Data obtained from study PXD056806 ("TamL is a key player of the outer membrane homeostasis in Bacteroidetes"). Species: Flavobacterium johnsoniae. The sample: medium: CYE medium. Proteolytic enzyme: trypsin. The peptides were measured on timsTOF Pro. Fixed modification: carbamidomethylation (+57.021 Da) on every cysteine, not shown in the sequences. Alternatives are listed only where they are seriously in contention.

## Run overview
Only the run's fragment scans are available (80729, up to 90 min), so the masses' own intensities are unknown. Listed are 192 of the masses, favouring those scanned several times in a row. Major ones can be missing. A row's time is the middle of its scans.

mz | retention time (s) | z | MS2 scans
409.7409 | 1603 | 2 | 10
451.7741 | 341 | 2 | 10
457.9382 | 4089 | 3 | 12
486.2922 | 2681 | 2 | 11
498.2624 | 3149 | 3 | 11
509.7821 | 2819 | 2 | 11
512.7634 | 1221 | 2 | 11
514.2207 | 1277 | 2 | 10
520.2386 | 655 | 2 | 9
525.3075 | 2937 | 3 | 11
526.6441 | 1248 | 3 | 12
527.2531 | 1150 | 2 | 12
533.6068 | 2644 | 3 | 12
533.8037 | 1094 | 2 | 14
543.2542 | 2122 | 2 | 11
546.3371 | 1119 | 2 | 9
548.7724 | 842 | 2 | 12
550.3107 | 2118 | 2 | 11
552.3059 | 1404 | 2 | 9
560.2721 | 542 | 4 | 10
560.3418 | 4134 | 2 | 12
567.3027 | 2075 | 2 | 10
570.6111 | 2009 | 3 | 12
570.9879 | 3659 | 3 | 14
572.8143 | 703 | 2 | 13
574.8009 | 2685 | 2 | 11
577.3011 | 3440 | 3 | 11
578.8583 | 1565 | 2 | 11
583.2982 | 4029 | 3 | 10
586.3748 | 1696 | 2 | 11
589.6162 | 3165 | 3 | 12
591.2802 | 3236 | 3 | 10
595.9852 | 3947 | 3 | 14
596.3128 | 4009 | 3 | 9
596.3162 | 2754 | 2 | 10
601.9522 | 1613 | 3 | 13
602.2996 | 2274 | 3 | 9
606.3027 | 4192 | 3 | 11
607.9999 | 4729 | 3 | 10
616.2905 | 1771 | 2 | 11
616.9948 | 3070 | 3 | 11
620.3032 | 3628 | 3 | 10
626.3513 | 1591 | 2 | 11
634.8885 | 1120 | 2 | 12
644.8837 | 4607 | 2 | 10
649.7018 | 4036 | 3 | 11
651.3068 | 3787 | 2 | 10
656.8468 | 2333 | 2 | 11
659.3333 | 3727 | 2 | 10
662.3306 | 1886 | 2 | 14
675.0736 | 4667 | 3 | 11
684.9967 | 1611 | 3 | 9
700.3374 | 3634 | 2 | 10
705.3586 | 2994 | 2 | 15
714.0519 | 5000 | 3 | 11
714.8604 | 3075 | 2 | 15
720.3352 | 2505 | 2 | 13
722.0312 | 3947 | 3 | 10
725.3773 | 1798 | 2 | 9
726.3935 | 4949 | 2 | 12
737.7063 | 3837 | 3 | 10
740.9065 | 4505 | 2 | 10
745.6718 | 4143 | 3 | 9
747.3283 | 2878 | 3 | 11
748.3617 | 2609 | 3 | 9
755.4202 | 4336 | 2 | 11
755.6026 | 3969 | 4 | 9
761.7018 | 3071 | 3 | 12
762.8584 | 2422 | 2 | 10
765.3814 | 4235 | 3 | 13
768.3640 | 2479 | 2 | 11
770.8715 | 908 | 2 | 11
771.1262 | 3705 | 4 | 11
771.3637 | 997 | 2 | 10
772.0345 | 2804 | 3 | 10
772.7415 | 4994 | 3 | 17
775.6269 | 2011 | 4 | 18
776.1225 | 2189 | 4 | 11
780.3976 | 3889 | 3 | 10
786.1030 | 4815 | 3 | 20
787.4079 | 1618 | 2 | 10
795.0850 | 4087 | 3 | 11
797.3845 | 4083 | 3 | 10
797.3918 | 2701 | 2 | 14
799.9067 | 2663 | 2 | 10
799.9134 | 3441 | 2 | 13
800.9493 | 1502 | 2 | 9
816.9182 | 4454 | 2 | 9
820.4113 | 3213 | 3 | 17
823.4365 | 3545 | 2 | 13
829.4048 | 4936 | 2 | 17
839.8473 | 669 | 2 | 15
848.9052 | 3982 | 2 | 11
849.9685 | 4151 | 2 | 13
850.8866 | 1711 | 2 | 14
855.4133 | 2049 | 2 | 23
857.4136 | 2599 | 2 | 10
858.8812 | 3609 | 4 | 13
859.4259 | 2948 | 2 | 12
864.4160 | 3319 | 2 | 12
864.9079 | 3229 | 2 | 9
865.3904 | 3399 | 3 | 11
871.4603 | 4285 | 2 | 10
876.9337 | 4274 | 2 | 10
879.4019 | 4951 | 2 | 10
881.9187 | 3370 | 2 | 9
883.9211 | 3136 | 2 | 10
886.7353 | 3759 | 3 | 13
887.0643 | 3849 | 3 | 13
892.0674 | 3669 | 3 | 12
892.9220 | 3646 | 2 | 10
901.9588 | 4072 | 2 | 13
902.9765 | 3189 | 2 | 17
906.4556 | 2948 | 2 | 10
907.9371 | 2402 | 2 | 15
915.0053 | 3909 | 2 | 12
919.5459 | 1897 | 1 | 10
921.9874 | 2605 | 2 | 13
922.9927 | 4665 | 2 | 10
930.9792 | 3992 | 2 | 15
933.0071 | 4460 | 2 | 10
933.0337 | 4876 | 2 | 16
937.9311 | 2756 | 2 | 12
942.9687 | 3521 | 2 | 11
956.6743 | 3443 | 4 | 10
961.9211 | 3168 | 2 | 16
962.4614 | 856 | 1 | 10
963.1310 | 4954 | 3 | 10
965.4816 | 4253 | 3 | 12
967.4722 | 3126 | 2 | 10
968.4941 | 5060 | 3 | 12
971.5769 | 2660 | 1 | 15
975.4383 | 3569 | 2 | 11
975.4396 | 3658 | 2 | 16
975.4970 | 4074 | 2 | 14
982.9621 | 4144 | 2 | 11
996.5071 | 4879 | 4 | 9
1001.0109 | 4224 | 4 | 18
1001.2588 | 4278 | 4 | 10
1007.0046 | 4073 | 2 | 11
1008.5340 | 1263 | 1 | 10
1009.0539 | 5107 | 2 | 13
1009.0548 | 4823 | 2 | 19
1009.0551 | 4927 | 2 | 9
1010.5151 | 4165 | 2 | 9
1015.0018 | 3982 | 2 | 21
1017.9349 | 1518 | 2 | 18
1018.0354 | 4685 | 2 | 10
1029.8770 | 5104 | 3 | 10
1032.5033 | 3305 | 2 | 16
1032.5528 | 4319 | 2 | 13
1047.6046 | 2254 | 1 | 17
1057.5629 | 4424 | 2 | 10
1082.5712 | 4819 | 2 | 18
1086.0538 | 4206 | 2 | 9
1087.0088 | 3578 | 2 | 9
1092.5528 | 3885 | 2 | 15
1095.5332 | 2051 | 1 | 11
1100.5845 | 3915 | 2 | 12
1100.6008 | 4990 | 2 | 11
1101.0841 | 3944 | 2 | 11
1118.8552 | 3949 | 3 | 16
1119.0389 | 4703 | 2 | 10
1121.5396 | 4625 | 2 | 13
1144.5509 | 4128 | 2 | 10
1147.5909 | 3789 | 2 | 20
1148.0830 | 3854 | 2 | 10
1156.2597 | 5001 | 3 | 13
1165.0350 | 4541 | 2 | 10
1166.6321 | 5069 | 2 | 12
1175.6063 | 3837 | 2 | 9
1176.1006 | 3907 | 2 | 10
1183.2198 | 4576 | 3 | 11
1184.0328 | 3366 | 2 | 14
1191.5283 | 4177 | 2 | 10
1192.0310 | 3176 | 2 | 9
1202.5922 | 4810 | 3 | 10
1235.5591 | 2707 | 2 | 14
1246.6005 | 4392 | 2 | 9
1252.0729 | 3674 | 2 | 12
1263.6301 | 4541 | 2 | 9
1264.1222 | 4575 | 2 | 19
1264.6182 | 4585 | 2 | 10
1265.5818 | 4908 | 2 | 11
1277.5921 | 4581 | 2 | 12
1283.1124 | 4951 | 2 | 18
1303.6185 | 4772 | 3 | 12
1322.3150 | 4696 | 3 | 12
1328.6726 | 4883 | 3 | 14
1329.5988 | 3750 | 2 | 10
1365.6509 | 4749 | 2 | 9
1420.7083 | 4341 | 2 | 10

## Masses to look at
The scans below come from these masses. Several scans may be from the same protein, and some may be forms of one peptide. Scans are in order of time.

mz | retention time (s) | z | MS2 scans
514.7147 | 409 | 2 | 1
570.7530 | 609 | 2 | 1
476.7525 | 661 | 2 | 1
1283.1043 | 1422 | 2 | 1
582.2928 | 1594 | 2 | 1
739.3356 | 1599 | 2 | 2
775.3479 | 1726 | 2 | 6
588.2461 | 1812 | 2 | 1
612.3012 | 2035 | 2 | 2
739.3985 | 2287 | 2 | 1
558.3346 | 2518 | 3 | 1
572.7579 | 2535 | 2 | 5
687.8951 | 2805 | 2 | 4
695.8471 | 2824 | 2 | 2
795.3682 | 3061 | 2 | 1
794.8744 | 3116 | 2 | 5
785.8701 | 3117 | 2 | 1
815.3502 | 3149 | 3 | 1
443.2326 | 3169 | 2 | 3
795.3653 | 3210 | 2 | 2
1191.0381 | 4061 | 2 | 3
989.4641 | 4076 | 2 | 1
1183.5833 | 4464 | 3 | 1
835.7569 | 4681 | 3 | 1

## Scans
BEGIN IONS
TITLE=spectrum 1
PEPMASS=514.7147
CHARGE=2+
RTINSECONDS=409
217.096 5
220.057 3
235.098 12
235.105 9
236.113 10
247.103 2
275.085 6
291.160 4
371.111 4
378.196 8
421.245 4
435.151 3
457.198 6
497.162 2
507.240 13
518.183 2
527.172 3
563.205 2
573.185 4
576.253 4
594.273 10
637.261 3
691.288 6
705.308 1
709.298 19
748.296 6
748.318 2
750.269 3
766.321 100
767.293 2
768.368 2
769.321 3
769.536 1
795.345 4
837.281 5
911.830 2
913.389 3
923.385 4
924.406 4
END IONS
Identified fragments: y8 766.321 | y7 709.298 | y5 507.240 | y6 594.273 | a2 235.105 | y4 378.196 | y9^2+ 457.198 | y7-H2O 691.288 | y9 913.389 | b4 435.151
Candidate sequences: {"DFGDSESGSK": "very strong"}
Protein: GldJ (gldJ, Q8KRM8)

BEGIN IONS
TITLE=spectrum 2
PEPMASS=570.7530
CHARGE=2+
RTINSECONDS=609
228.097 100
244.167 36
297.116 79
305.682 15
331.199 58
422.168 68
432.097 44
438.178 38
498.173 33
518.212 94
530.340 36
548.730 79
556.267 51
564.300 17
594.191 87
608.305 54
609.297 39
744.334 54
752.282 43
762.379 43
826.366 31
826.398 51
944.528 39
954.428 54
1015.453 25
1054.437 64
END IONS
Identified fragments: b3-H2O 297.116 | y3 331.199 | y5 608.305 | y8 954.428 | y7-CH4SO 762.379 | y2 244.167 | y7 826.366
Candidate sequences: {"ADQAM(+15.99)YNSPK": "very strong"}
Protein: GldJ (gldJ, Q8KRM8)

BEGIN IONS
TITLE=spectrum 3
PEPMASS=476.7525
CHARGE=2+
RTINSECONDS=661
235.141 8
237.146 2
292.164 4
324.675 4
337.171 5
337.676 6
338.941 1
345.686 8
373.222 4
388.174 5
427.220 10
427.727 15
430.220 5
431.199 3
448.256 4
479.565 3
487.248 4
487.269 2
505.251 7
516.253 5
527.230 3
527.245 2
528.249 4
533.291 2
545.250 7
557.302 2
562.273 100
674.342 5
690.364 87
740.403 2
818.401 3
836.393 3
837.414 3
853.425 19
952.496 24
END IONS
Identified fragments: y5 562.273 | y6 690.364 | prec 952.496 | y7 853.425 | y7^2+ 427.220 | y6^2+ 345.686 | a2 235.141 | y5-NH3 545.250 | y4 505.251 | y6-NH3^2+ 337.171 | y3-H2O 430.220 | y4-H2O 487.248 | b3-H2O 373.222 | b4 448.256 | int YK 292.164 | y7-NH3 836.393 | y3-NH3 431.199 | b5-H2O 487.269
Candidate sequences: {"VYKGGSWR": "very strong"}
Protein: GldJ (gldJ, Q8KRM8)

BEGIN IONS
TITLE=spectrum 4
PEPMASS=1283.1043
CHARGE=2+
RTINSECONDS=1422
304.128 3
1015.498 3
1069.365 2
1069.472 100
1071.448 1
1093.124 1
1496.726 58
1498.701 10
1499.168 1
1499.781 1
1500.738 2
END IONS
Identified fragments: nothing assigned
Candidate sequences: unassigned

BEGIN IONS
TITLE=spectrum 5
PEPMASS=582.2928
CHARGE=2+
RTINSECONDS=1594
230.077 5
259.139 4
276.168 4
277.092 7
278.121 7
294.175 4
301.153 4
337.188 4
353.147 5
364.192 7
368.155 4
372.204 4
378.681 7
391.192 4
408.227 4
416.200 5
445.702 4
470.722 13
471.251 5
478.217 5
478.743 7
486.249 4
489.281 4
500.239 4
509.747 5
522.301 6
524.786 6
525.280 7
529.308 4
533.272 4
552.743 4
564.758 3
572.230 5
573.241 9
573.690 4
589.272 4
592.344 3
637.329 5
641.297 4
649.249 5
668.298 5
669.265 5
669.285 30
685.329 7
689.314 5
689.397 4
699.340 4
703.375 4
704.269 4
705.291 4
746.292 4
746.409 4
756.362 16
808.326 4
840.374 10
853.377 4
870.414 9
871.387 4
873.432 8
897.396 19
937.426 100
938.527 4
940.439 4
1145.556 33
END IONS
Identified fragments: b7 756.362 | b8 870.414 | b6 685.329 | b7^2+ 378.681 | y9^2+ 524.786 | b6-NH3 668.298 | b9-H2O^2+ 500.239 | y6-NH3 703.375 | y2 294.175 | y3-NH3 391.192 | y3 408.227 | b8-NH3 853.377 | y5 592.344
Candidate sequences: {"N(+0.98)RGDQLANFK": "moderate", "NRGDQ(+0.98)LANFK": "very weak"}
Too few site-determining ions to place the modification firmly.
Protein: GldJ (gldJ, Q8KRM8)

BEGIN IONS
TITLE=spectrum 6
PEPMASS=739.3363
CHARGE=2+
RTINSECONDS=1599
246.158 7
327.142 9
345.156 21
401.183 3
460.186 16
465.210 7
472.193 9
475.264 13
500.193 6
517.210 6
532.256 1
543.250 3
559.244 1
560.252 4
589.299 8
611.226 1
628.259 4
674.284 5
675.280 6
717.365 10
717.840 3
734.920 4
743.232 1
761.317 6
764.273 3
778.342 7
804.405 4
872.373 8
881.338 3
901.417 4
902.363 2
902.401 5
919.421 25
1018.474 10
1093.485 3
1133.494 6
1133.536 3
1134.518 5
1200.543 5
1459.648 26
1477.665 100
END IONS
Identified fragments: prec 1477.665 | y9 919.421 | b3 345.156 | b4 460.186 | y5 475.264 | y10 1018.474 | y7 717.365 | b3-H2O 327.142 | y6 589.299 | y2 246.158 | b7 761.317 | b6 674.284 | y9-NH3 902.401 | y8 804.405 | y9-H2O 901.417 | int WDV 401.183 | y11 1133.536 | b5 559.244
Candidate sequences: {"TGWDVDSQNGTAAR": "very strong"}
Protein: GldJ (gldJ, Q8KRM8)

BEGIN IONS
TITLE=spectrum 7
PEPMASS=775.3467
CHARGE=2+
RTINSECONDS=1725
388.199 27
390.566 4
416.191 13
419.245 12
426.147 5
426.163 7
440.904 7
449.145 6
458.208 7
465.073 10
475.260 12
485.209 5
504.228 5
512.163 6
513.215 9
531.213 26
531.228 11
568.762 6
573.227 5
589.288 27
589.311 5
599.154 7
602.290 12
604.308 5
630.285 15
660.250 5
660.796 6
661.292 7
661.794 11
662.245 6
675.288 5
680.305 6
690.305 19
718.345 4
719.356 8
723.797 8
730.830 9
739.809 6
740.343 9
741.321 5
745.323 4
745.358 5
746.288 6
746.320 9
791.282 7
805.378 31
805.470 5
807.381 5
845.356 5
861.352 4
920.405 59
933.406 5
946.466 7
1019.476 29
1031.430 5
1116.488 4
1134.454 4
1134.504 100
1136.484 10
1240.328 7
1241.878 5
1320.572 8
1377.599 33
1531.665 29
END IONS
Identified fragments: y11 1134.504 | y9 920.405 | y13 1377.599 | y8 805.378 | y10 1019.476 | a4 388.199 | b5 531.213 | b6 630.285 | b4 416.191 | a6 602.290 | y5 475.260 | b5-H2O 513.215 | y14-H2O^2+ 730.830 | y12 1320.572 | y12^2+ M+1 661.292 | y12^2+ 660.796 | y13-H2O^2+ 680.305 | y7 718.345 | b7 745.323 | y11-H2O 1116.488
Candidate sequences: {"ATGWDVDSQN(+0.98)GTAAR": "weak", "ATGWDVDSQ(+0.98)NGTAAR": "weak"}
Too few site-determining ions to place the modification firmly.
Protein: GldJ (gldJ, Q8KRM8)

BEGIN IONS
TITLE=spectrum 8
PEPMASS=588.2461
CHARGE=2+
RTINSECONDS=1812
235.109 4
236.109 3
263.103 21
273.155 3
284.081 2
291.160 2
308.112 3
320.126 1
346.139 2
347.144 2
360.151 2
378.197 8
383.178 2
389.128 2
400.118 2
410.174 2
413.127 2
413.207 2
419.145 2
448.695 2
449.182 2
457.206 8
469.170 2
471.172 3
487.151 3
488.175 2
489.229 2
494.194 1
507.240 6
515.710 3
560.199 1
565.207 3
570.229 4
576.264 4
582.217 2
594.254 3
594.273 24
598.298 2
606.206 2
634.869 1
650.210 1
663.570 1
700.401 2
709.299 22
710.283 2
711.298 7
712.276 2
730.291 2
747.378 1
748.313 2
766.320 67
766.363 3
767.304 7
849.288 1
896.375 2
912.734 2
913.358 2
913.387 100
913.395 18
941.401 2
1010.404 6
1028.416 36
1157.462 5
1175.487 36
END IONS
Against scan 1, the neutral mass is about 147.06 Da heavier. Recurring here: that scan's y4, y5, y6, y7, y8 and y9. Shifted by that mass: that scan's b4 to 582.217 (b5 here).
Identified fragments: y9 913.387 | y8 766.320 | prec 1175.487 | y10 1028.416 | y6 594.273 | y7 709.299 | b2 263.103 | y4 378.197 | y5 507.240 | y10-H2O 1010.404 | y6-H2O 576.264 | a2 235.109 | y3-H2O 273.155 | b4-H2O 449.182 | b3 410.174 | y8-H2O 748.313 | y5-H2O 489.229 | int GDSE 389.128 | b5 582.217 | int DFG 320.126
Candidate sequences: {"FDFGDSESGSK": "very strong"}
Protein: GldJ (gldJ, Q8KRM8)

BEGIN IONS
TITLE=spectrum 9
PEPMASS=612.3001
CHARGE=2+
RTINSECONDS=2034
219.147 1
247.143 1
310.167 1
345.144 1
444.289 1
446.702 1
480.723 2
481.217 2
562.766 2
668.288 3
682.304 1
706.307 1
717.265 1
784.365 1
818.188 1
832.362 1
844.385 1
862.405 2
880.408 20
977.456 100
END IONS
Identified fragments: y8 977.456 | y7 880.408 | int PPTEEN 668.288 | y9^2+ 562.766 | y8-NH3^2+ 480.723 | y5 682.304 | a2 219.147 | b2 247.143
Candidate sequences: {"VFPPTEENYK": "strong"}
Protein: GldJ (gldJ, Q8KRM8)

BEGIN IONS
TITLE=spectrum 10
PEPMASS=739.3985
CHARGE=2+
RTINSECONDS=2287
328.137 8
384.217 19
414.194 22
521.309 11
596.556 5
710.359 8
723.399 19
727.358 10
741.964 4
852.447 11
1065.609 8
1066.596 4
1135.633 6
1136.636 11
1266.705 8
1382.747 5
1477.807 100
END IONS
Identified fragments: b4 414.194 | y6 723.399 | y7 852.447 | y10 1135.633
Candidate sequences: {"VNEAVLEKN(+0.98)GYLK": "moderate"}
Protein: GldJ (gldJ, Q8KRM8), if the peptide is right

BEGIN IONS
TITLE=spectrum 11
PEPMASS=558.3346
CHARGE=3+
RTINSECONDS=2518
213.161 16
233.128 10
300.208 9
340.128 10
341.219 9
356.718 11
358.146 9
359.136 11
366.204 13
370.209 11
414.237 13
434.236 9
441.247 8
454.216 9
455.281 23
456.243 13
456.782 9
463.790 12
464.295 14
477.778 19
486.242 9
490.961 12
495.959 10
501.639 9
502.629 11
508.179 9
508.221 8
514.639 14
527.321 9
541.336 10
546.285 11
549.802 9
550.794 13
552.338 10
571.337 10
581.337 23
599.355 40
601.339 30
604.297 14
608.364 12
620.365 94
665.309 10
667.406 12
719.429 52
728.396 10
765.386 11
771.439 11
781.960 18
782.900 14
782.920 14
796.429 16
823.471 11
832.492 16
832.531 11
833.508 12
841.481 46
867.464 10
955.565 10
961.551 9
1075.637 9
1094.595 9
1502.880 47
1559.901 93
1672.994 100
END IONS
Identified fragments: prec 1672.994 | y6 620.365 | y15 1559.901 | y7 719.429 | y14 1502.880 | b8 841.481 | b6 599.355 | b6-H2O 581.337 | b9^2+ 477.778 | int IV 213.161 | b4 414.237 | b7^2+ 356.718 | y15-H2O^2+ 771.439 | b8-H2O 823.471 | prec-H2O^3+ 552.338 | y9 961.551 | b10^2+ 527.321
Candidate sequences: {"IGKDGKIEIVSTATIK": "very strong"}
Protein: GldJ (gldJ, Q8KRM8)

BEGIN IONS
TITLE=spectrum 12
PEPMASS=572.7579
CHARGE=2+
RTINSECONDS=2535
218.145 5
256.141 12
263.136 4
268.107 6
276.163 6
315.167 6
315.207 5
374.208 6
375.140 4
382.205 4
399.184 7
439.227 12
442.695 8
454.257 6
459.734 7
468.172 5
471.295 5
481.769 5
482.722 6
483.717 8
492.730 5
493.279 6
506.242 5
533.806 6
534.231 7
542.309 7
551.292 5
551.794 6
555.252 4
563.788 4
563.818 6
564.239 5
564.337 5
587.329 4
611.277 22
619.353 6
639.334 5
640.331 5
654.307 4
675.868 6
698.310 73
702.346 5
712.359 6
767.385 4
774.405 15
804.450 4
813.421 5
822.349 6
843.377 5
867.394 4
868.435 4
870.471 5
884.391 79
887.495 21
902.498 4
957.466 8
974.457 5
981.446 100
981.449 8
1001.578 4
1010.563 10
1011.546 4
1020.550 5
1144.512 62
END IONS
Identified fragments: y8 981.446 | y7 884.391 | y6 698.310 | y5 611.277 | y3 439.227 | y7^2+ 442.695 | b4 534.231 | y2 276.163 | prec-NH3^2+ 564.239
Candidate sequences: {"YPWSGDYTR": "very strong"}
Protein: GldJ (gldJ, Q8KRM8)

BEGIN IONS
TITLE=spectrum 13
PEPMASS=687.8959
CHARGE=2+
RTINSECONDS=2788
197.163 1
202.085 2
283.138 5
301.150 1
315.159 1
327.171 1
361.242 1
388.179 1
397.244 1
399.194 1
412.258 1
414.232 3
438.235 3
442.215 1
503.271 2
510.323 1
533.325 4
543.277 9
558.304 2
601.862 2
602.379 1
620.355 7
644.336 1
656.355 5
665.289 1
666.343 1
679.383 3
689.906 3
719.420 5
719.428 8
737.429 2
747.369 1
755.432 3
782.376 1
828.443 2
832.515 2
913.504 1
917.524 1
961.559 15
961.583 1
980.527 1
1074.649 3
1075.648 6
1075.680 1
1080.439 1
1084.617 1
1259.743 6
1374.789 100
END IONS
Relative to scan 11, this peptide measures about 298.20 Da lighter. Recurring here: scan 11's y6, y7 and y9. Shifted by that mass: that scan's b6 to 301.150 (b3 here), b8 to 543.277 (b5 here).
Identified fragments: prec 1374.789 | y9 961.559 | b5 543.277 | y7 719.428 | y6 620.355 | y12 1259.743 | b3-H2O 283.138 | b6 656.355 | y5 533.325 | b4 414.232 | b7 755.432 | y10 1074.649 | prec-NH3^2+ 679.383 | b7-H2O 737.429 | y8 832.515 | b11^2+ 558.304 | y11^2+ 601.862 | y3 361.242 | b3 301.150
Candidate sequences: {"DGKIEIVSTATIK": "very strong"}
Protein: GldJ (gldJ, Q8KRM8)

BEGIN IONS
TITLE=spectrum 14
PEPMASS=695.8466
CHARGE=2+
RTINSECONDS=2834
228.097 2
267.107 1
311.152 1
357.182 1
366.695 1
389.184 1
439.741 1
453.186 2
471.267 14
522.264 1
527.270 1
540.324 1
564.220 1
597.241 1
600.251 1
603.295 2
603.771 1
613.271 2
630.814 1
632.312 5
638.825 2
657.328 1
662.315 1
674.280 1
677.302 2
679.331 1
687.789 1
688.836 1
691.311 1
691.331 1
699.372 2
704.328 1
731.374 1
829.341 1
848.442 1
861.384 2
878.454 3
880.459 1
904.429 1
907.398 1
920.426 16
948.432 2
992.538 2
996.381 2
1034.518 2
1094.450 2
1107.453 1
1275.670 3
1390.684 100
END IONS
Identified fragments: prec 1390.684 | b7 920.426 | y4 471.267 | y10 1275.670 | y6 699.372 | y3-NH3 357.182
Candidate sequences: {"DRAYWLDPAQR": "strong"}
Protein: GldJ (gldJ, Q8KRM8)

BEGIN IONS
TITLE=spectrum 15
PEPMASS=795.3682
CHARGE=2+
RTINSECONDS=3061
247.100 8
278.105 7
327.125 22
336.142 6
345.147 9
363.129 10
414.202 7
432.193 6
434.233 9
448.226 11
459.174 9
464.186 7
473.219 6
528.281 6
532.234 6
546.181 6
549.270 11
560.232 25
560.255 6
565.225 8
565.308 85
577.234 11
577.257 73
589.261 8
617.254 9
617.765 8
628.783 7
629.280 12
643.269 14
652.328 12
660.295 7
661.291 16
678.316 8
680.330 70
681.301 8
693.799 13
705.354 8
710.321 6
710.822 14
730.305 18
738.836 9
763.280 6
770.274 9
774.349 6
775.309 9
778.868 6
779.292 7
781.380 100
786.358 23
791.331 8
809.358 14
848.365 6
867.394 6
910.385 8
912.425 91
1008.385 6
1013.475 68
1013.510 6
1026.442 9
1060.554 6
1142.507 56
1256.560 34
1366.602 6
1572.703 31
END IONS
Identified fragments: y6 781.380 | y7 912.425 | y4 565.308 | b5 577.257 | y5 680.330 | y8 1013.475 | y9 1142.507 | y10 1256.560 | b5-NH3 560.232 | prec-H2O^2+ 786.358 | y12-NH3^2+ 730.305 | b6-NH3 661.291 | b7 809.358 | b4 448.226 | a5 549.270 | y3-NH3 434.233 | y12^2+ 738.836 | b8 910.385 | b6 678.316 | b7-H2O 791.331 | b6-H2O 660.295 | y10^2+ 628.783 | y11^2+ 710.321 | b9-NH3 1008.385
Candidate sequences: {"LGYNETMTN(+0.98)NYLR": "strong"}
Protein: GldJ (gldJ, Q8KRM8)

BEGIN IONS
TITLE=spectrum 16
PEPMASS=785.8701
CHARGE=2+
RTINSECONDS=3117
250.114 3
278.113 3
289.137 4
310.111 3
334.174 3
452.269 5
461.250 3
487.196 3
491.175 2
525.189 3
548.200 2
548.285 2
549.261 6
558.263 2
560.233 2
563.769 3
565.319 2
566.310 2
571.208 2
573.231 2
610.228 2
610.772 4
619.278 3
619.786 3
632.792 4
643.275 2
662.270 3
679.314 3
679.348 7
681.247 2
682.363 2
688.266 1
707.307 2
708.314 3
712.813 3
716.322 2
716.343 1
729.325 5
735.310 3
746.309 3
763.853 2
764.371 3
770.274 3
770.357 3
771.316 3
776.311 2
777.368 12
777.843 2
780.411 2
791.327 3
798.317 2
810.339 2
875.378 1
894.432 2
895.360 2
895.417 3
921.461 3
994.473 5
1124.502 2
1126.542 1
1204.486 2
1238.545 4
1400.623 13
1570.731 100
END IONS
Against scan 15, this peptide measures about 19.00 Da lighter. Moved by the same mass, divided by the ion's charge: that scan's y8 to 994.473, y10^2+ to 619.278, y12^2+ to 729.325.
Identified fragments: prec 1570.731 | y11 1400.623 | prec-NH3^2+ 777.368 | y5 679.348 | y8 994.473 | y12^2+ 729.325 | y10-NH3^2+ 610.772 | b7 791.327 | b3 334.174 | y10^2+ 619.278 | b6-NH3 643.275 | b5-NH3 560.233 | y4-NH3 548.285 | y6 780.411
Candidate sequences: {"LGYNET(-18.01)MTNNYLR": "moderate", "LGYNETMT(-18.01)NNYLR": "very weak"}
Too few site-determining ions to place the modification firmly.
Protein: GldJ (gldJ, Q8KRM8)

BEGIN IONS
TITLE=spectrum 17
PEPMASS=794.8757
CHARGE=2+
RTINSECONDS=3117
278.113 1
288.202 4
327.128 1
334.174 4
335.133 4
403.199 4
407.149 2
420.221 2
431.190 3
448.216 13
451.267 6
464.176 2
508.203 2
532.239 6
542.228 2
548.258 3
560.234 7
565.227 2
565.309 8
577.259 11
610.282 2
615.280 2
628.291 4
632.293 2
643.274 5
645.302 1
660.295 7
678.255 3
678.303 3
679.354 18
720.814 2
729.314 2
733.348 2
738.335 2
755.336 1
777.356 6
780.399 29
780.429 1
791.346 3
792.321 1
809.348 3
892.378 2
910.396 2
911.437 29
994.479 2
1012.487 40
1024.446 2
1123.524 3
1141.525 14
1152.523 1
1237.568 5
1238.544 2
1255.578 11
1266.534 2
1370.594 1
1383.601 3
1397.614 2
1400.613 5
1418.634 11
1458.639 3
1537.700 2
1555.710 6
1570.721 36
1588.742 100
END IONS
Against scan 15, this peptide measures about 0.98 Da lighter. Shared peaks include that scan's b4, b5, b6, b7, b8 and y4. Shifted by that mass: scan 15's y5 to 679.354, y6 to 780.399, y7 to 911.437, y8 to 1012.487, y9 to 1141.525.
Identified fragments: prec 1588.742 | y8 1012.487 | y6 780.399 | y7 911.437 | y5 679.354 | y9 1141.525 | b4 448.216 | y10 1255.578 | b5 577.259 | y11 1418.634 | y4 565.309 | b5-NH3 560.234 | b6-H2O 660.295 | y3 451.267 | y11-H2O 1400.613 | y10-H2O 1237.568 | b3 334.174 | y10^2+ 628.291 | y2 288.202 | int GYN 335.133 | b7 809.348 | b7-H2O 791.346 | b6 678.303 | y12-NH3 1458.639 | b4-NH3 431.190 | y9-H2O 1123.524 | b8-H2O 892.378 | int YNET 508.203 | a4 420.221 | int GYNE 464.176 | b12-NH3 1397.614 | y8-H2O 994.479 | b8 910.396 | y12^2+ 738.335 | y12-H2O^2+ 729.314 | b9 1024.446 | y10-NH3 1238.544 | int YN 278.113 | b7-NH3 792.321
Candidate sequences: {"LGYNETMTNNYLR": "very strong"}
Protein: GldJ (gldJ, Q8KRM8)

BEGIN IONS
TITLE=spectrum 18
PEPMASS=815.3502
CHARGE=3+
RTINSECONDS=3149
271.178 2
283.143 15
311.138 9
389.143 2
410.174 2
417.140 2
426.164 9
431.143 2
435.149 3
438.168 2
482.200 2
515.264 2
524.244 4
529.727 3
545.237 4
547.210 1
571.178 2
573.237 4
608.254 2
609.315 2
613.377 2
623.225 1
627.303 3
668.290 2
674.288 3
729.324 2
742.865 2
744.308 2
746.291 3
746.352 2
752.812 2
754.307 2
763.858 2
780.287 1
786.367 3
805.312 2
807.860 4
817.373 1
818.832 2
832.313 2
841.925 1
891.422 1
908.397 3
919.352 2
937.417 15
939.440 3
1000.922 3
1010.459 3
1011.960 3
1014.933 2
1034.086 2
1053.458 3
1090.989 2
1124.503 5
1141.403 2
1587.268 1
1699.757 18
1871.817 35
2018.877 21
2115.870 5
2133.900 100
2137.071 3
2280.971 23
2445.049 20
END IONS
Identified fragments: y20 2133.900 | y18 1871.817 | y21 2280.971 | y19 2018.877 | y16 1699.757 | a2 283.143 | b2 311.138 | b3 426.164 | y10 1124.503 | y20-H2O 2115.870 | a4 545.237 | b4 573.237 | int DFGD 435.149 | y9 1053.458 | b7 832.313 | int FDF 410.174
Candidate sequences: {"YFDFGDSESGSKADQAMYNSPK": "strong"}
Protein: GldJ (gldJ, Q8KRM8)

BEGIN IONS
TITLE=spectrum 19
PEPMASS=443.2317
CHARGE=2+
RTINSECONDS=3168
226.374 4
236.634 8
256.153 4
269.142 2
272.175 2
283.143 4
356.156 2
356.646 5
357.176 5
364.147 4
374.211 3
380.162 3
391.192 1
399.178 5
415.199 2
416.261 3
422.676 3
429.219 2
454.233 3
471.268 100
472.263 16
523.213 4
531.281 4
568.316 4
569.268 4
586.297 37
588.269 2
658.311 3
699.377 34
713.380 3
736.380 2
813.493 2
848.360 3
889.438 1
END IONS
Compared with scan 14, this peptide measures about 505.23 Da lighter. Shared peaks include scan 14's y4 and y6. Moved by the same mass: scan 14's b7 to 415.199 (b3 here).
Identified fragments: y4 471.268 | y5 586.297 | y6 699.377 | y5-NH3 569.268 | y3 374.211 | b3 415.199 | a2 272.175
Candidate sequences: {"WLDPAQR": "very strong"}
Protein: GldJ (gldJ, Q8KRM8)

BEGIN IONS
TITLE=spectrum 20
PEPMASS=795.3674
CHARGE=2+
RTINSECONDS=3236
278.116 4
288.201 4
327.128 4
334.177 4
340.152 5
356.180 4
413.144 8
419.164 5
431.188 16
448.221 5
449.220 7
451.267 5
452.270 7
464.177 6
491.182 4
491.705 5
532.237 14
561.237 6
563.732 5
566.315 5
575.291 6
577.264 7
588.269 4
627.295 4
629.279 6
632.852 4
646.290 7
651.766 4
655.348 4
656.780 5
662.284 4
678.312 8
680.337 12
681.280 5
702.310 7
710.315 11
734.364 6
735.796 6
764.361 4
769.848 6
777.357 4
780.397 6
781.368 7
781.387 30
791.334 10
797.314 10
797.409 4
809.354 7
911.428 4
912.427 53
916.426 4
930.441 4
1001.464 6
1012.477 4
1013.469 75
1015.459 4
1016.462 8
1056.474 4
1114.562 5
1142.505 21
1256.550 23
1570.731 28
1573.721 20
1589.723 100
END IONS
Same precursor as scan 15, but 3 min later. A modification may sit on another residue here, which would move the fragments between the two sites. The peaks in common include that scan's b7, y5, y6, y7, y8, y9, y10 and y11^2+.
Identified fragments: prec 1589.723 | y8 1013.469 | y7 912.427 | y6 781.387 | y10 1256.550 | y9 1142.505 | b4-NH3 431.188 | y5 680.337 | y11^2+ 710.315 | b7-H2O 791.334 | b6 678.312 | b5 577.264 | b7 809.354 | int GYNE 464.177 | b4 448.221 | y3 451.267 | int YN 278.116 | y6-NH3 764.361 | y2 288.201 | b3 334.177
Candidate sequences: {"LGYNETMTNN(+0.98)YLR": "moderate", "LGYNETMTN(+0.98)NYLR": "very weak"}
Too few site-determining ions to place the modification firmly.
Protein: GldJ (gldJ, Q8KRM8)

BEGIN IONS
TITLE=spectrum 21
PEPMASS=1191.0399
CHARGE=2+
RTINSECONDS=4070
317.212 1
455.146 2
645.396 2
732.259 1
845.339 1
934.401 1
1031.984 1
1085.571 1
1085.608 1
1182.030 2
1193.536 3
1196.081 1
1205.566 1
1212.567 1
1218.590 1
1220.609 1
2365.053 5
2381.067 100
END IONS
Identified fragments: prec 2381.067 | prec-H2O^2+ 1182.030 | b5-NH3 455.146 | y6 645.396 | b8-NH3 732.259 | y12 1205.566 | b9-NH3 845.339
Candidate sequences: {"QGNGDYGGIAGWSDDGADITNAVK": "weak"}
Protein: GldJ (gldJ, Q8KRM8), if the peptide is right

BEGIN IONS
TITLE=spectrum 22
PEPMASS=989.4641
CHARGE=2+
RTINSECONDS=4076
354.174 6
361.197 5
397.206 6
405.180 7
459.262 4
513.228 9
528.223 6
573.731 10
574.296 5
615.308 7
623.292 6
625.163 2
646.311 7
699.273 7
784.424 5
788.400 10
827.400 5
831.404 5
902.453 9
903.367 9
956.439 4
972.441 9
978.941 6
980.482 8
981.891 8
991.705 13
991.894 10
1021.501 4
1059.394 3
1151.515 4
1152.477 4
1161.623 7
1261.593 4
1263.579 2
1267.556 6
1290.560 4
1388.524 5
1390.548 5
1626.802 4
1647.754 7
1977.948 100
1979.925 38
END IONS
Identified fragments: nothing assigned
Candidate sequences: unidentified

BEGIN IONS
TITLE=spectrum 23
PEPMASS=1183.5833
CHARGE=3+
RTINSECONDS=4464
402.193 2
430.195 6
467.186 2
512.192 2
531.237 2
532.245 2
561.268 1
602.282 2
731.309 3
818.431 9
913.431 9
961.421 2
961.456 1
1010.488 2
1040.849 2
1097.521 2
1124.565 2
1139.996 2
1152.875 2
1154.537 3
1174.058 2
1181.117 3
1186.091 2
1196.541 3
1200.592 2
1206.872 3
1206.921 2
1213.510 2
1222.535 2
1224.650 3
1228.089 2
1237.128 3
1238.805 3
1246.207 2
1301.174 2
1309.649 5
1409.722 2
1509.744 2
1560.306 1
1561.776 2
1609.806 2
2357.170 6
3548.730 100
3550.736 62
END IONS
Identified fragments: prec 3548.730 | b9-H2O 913.431 | y15^2+ 818.431 | b4 430.195 | y22 2357.170 | y24^2+ 1309.649 | b7 731.309 | y28^2+ 1509.744 | y30^2+ 1609.806 | b6 602.282 | y26^2+ 1409.722 | b5 531.237 | y29^2+ 1560.306
Candidate sequences: {"TNDVTAESLFNTEAYVASPSTTYGGNEELVLKK": "strong"}
Protein: GldJ (gldJ, Q8KRM8)

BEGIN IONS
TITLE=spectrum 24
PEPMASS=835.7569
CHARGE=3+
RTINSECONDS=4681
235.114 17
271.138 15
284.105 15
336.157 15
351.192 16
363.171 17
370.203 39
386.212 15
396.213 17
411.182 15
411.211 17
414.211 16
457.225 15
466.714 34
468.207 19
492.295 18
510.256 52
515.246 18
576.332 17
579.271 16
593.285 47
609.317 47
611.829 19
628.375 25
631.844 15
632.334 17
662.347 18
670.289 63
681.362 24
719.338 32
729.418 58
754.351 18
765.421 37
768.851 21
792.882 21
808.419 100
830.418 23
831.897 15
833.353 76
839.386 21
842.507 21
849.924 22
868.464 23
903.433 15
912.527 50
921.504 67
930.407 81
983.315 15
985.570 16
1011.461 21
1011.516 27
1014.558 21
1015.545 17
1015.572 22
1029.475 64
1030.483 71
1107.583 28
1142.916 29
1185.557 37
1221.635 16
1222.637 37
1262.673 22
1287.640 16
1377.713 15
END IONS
Identified fragments: y7 808.419 | b8 930.407 | b7 833.353 | b9 M+1 1030.483 | y8 921.504 | b9 1029.475 | b6 670.289 | y4 510.256 | y5 609.317 | b11^2+ 593.285 | b11 1185.557 | y9 1107.583 | b9-H2O 1011.461 | b14^2+ 792.882 | y6-H2O 662.347 | b9^2+ 515.246 | b2 235.114 | int NWI 414.211 | y10 1221.635 | y12 1377.713 | int GVN 271.138
Candidate sequences: {"HPSYANYPVVGVNWIQAVEFSK": "very strong"}
Protein: GldJ (gldJ, Q8KRM8)

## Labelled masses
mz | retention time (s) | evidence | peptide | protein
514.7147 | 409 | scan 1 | DFGDSESGSK | gldJ
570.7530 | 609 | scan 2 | ADQAM(+15.99)YNSPK | gldJ
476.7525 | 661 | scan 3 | VYKGGSWR | gldJ
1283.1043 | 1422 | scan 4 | unlabelled | -
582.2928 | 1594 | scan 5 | N(+0.98)RGDQLANFK (site uncertain) | gldJ
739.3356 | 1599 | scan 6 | TGWDVDSQNGTAAR | gldJ
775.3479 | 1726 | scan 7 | ATGWDVDSQN(+0.98)GTAAR (site uncertain) | gldJ
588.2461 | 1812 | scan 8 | FDFGDSESGSK | gldJ
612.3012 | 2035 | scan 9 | VFPPTEENYK | gldJ
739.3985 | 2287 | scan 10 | VNEAVLEKN(+0.98)GYLK (uncertain) | gldJ, if the peptide is right
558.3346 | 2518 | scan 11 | IGKDGKIEIVSTATIK | gldJ
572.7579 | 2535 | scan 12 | YPWSGDYTR | gldJ
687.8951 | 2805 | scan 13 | DGKIEIVSTATIK | gldJ
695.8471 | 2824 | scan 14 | DRAYWLDPAQR | gldJ
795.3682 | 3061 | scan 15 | LGYNETMTN(+0.98)NYLR | gldJ
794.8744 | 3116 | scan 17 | LGYNETMTNNYLR | gldJ
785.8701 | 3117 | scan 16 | LGYNET(-18.01)MTNNYLR (site uncertain) | gldJ
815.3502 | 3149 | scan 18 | YFDFGDSESGSKADQAMYNSPK | gldJ
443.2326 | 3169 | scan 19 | WLDPAQR | gldJ
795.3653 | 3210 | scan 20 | LGYNETMTNN(+0.98)YLR (site uncertain) | gldJ
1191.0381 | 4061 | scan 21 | QGNGDYGGIAGWSDDGADITNAVK (uncertain) | gldJ, if the peptide is right
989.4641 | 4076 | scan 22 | unlabelled | -
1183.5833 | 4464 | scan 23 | TNDVTAESLFNTEAYVASPSTTYGGNEELVLKK | gldJ
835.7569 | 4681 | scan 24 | HPSYANYPVVGVNWIQAVEFSK | gldJ

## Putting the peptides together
- Scans 1, 2, 3, 5, 6, 7, 8, 9, 11, 12, 13, 14, 15, 16, 17, 18, 19, 20, 23 and 24: 17 peptides of GldJ (gldJ, Q8KRM8). These scans cover residues 36-50, 117-126, 143-177, 200-232, 296-304, 310-319, 391-406, 458-479 and 510-528 of its 561 residues. Scans 10 and 21 may belong here too.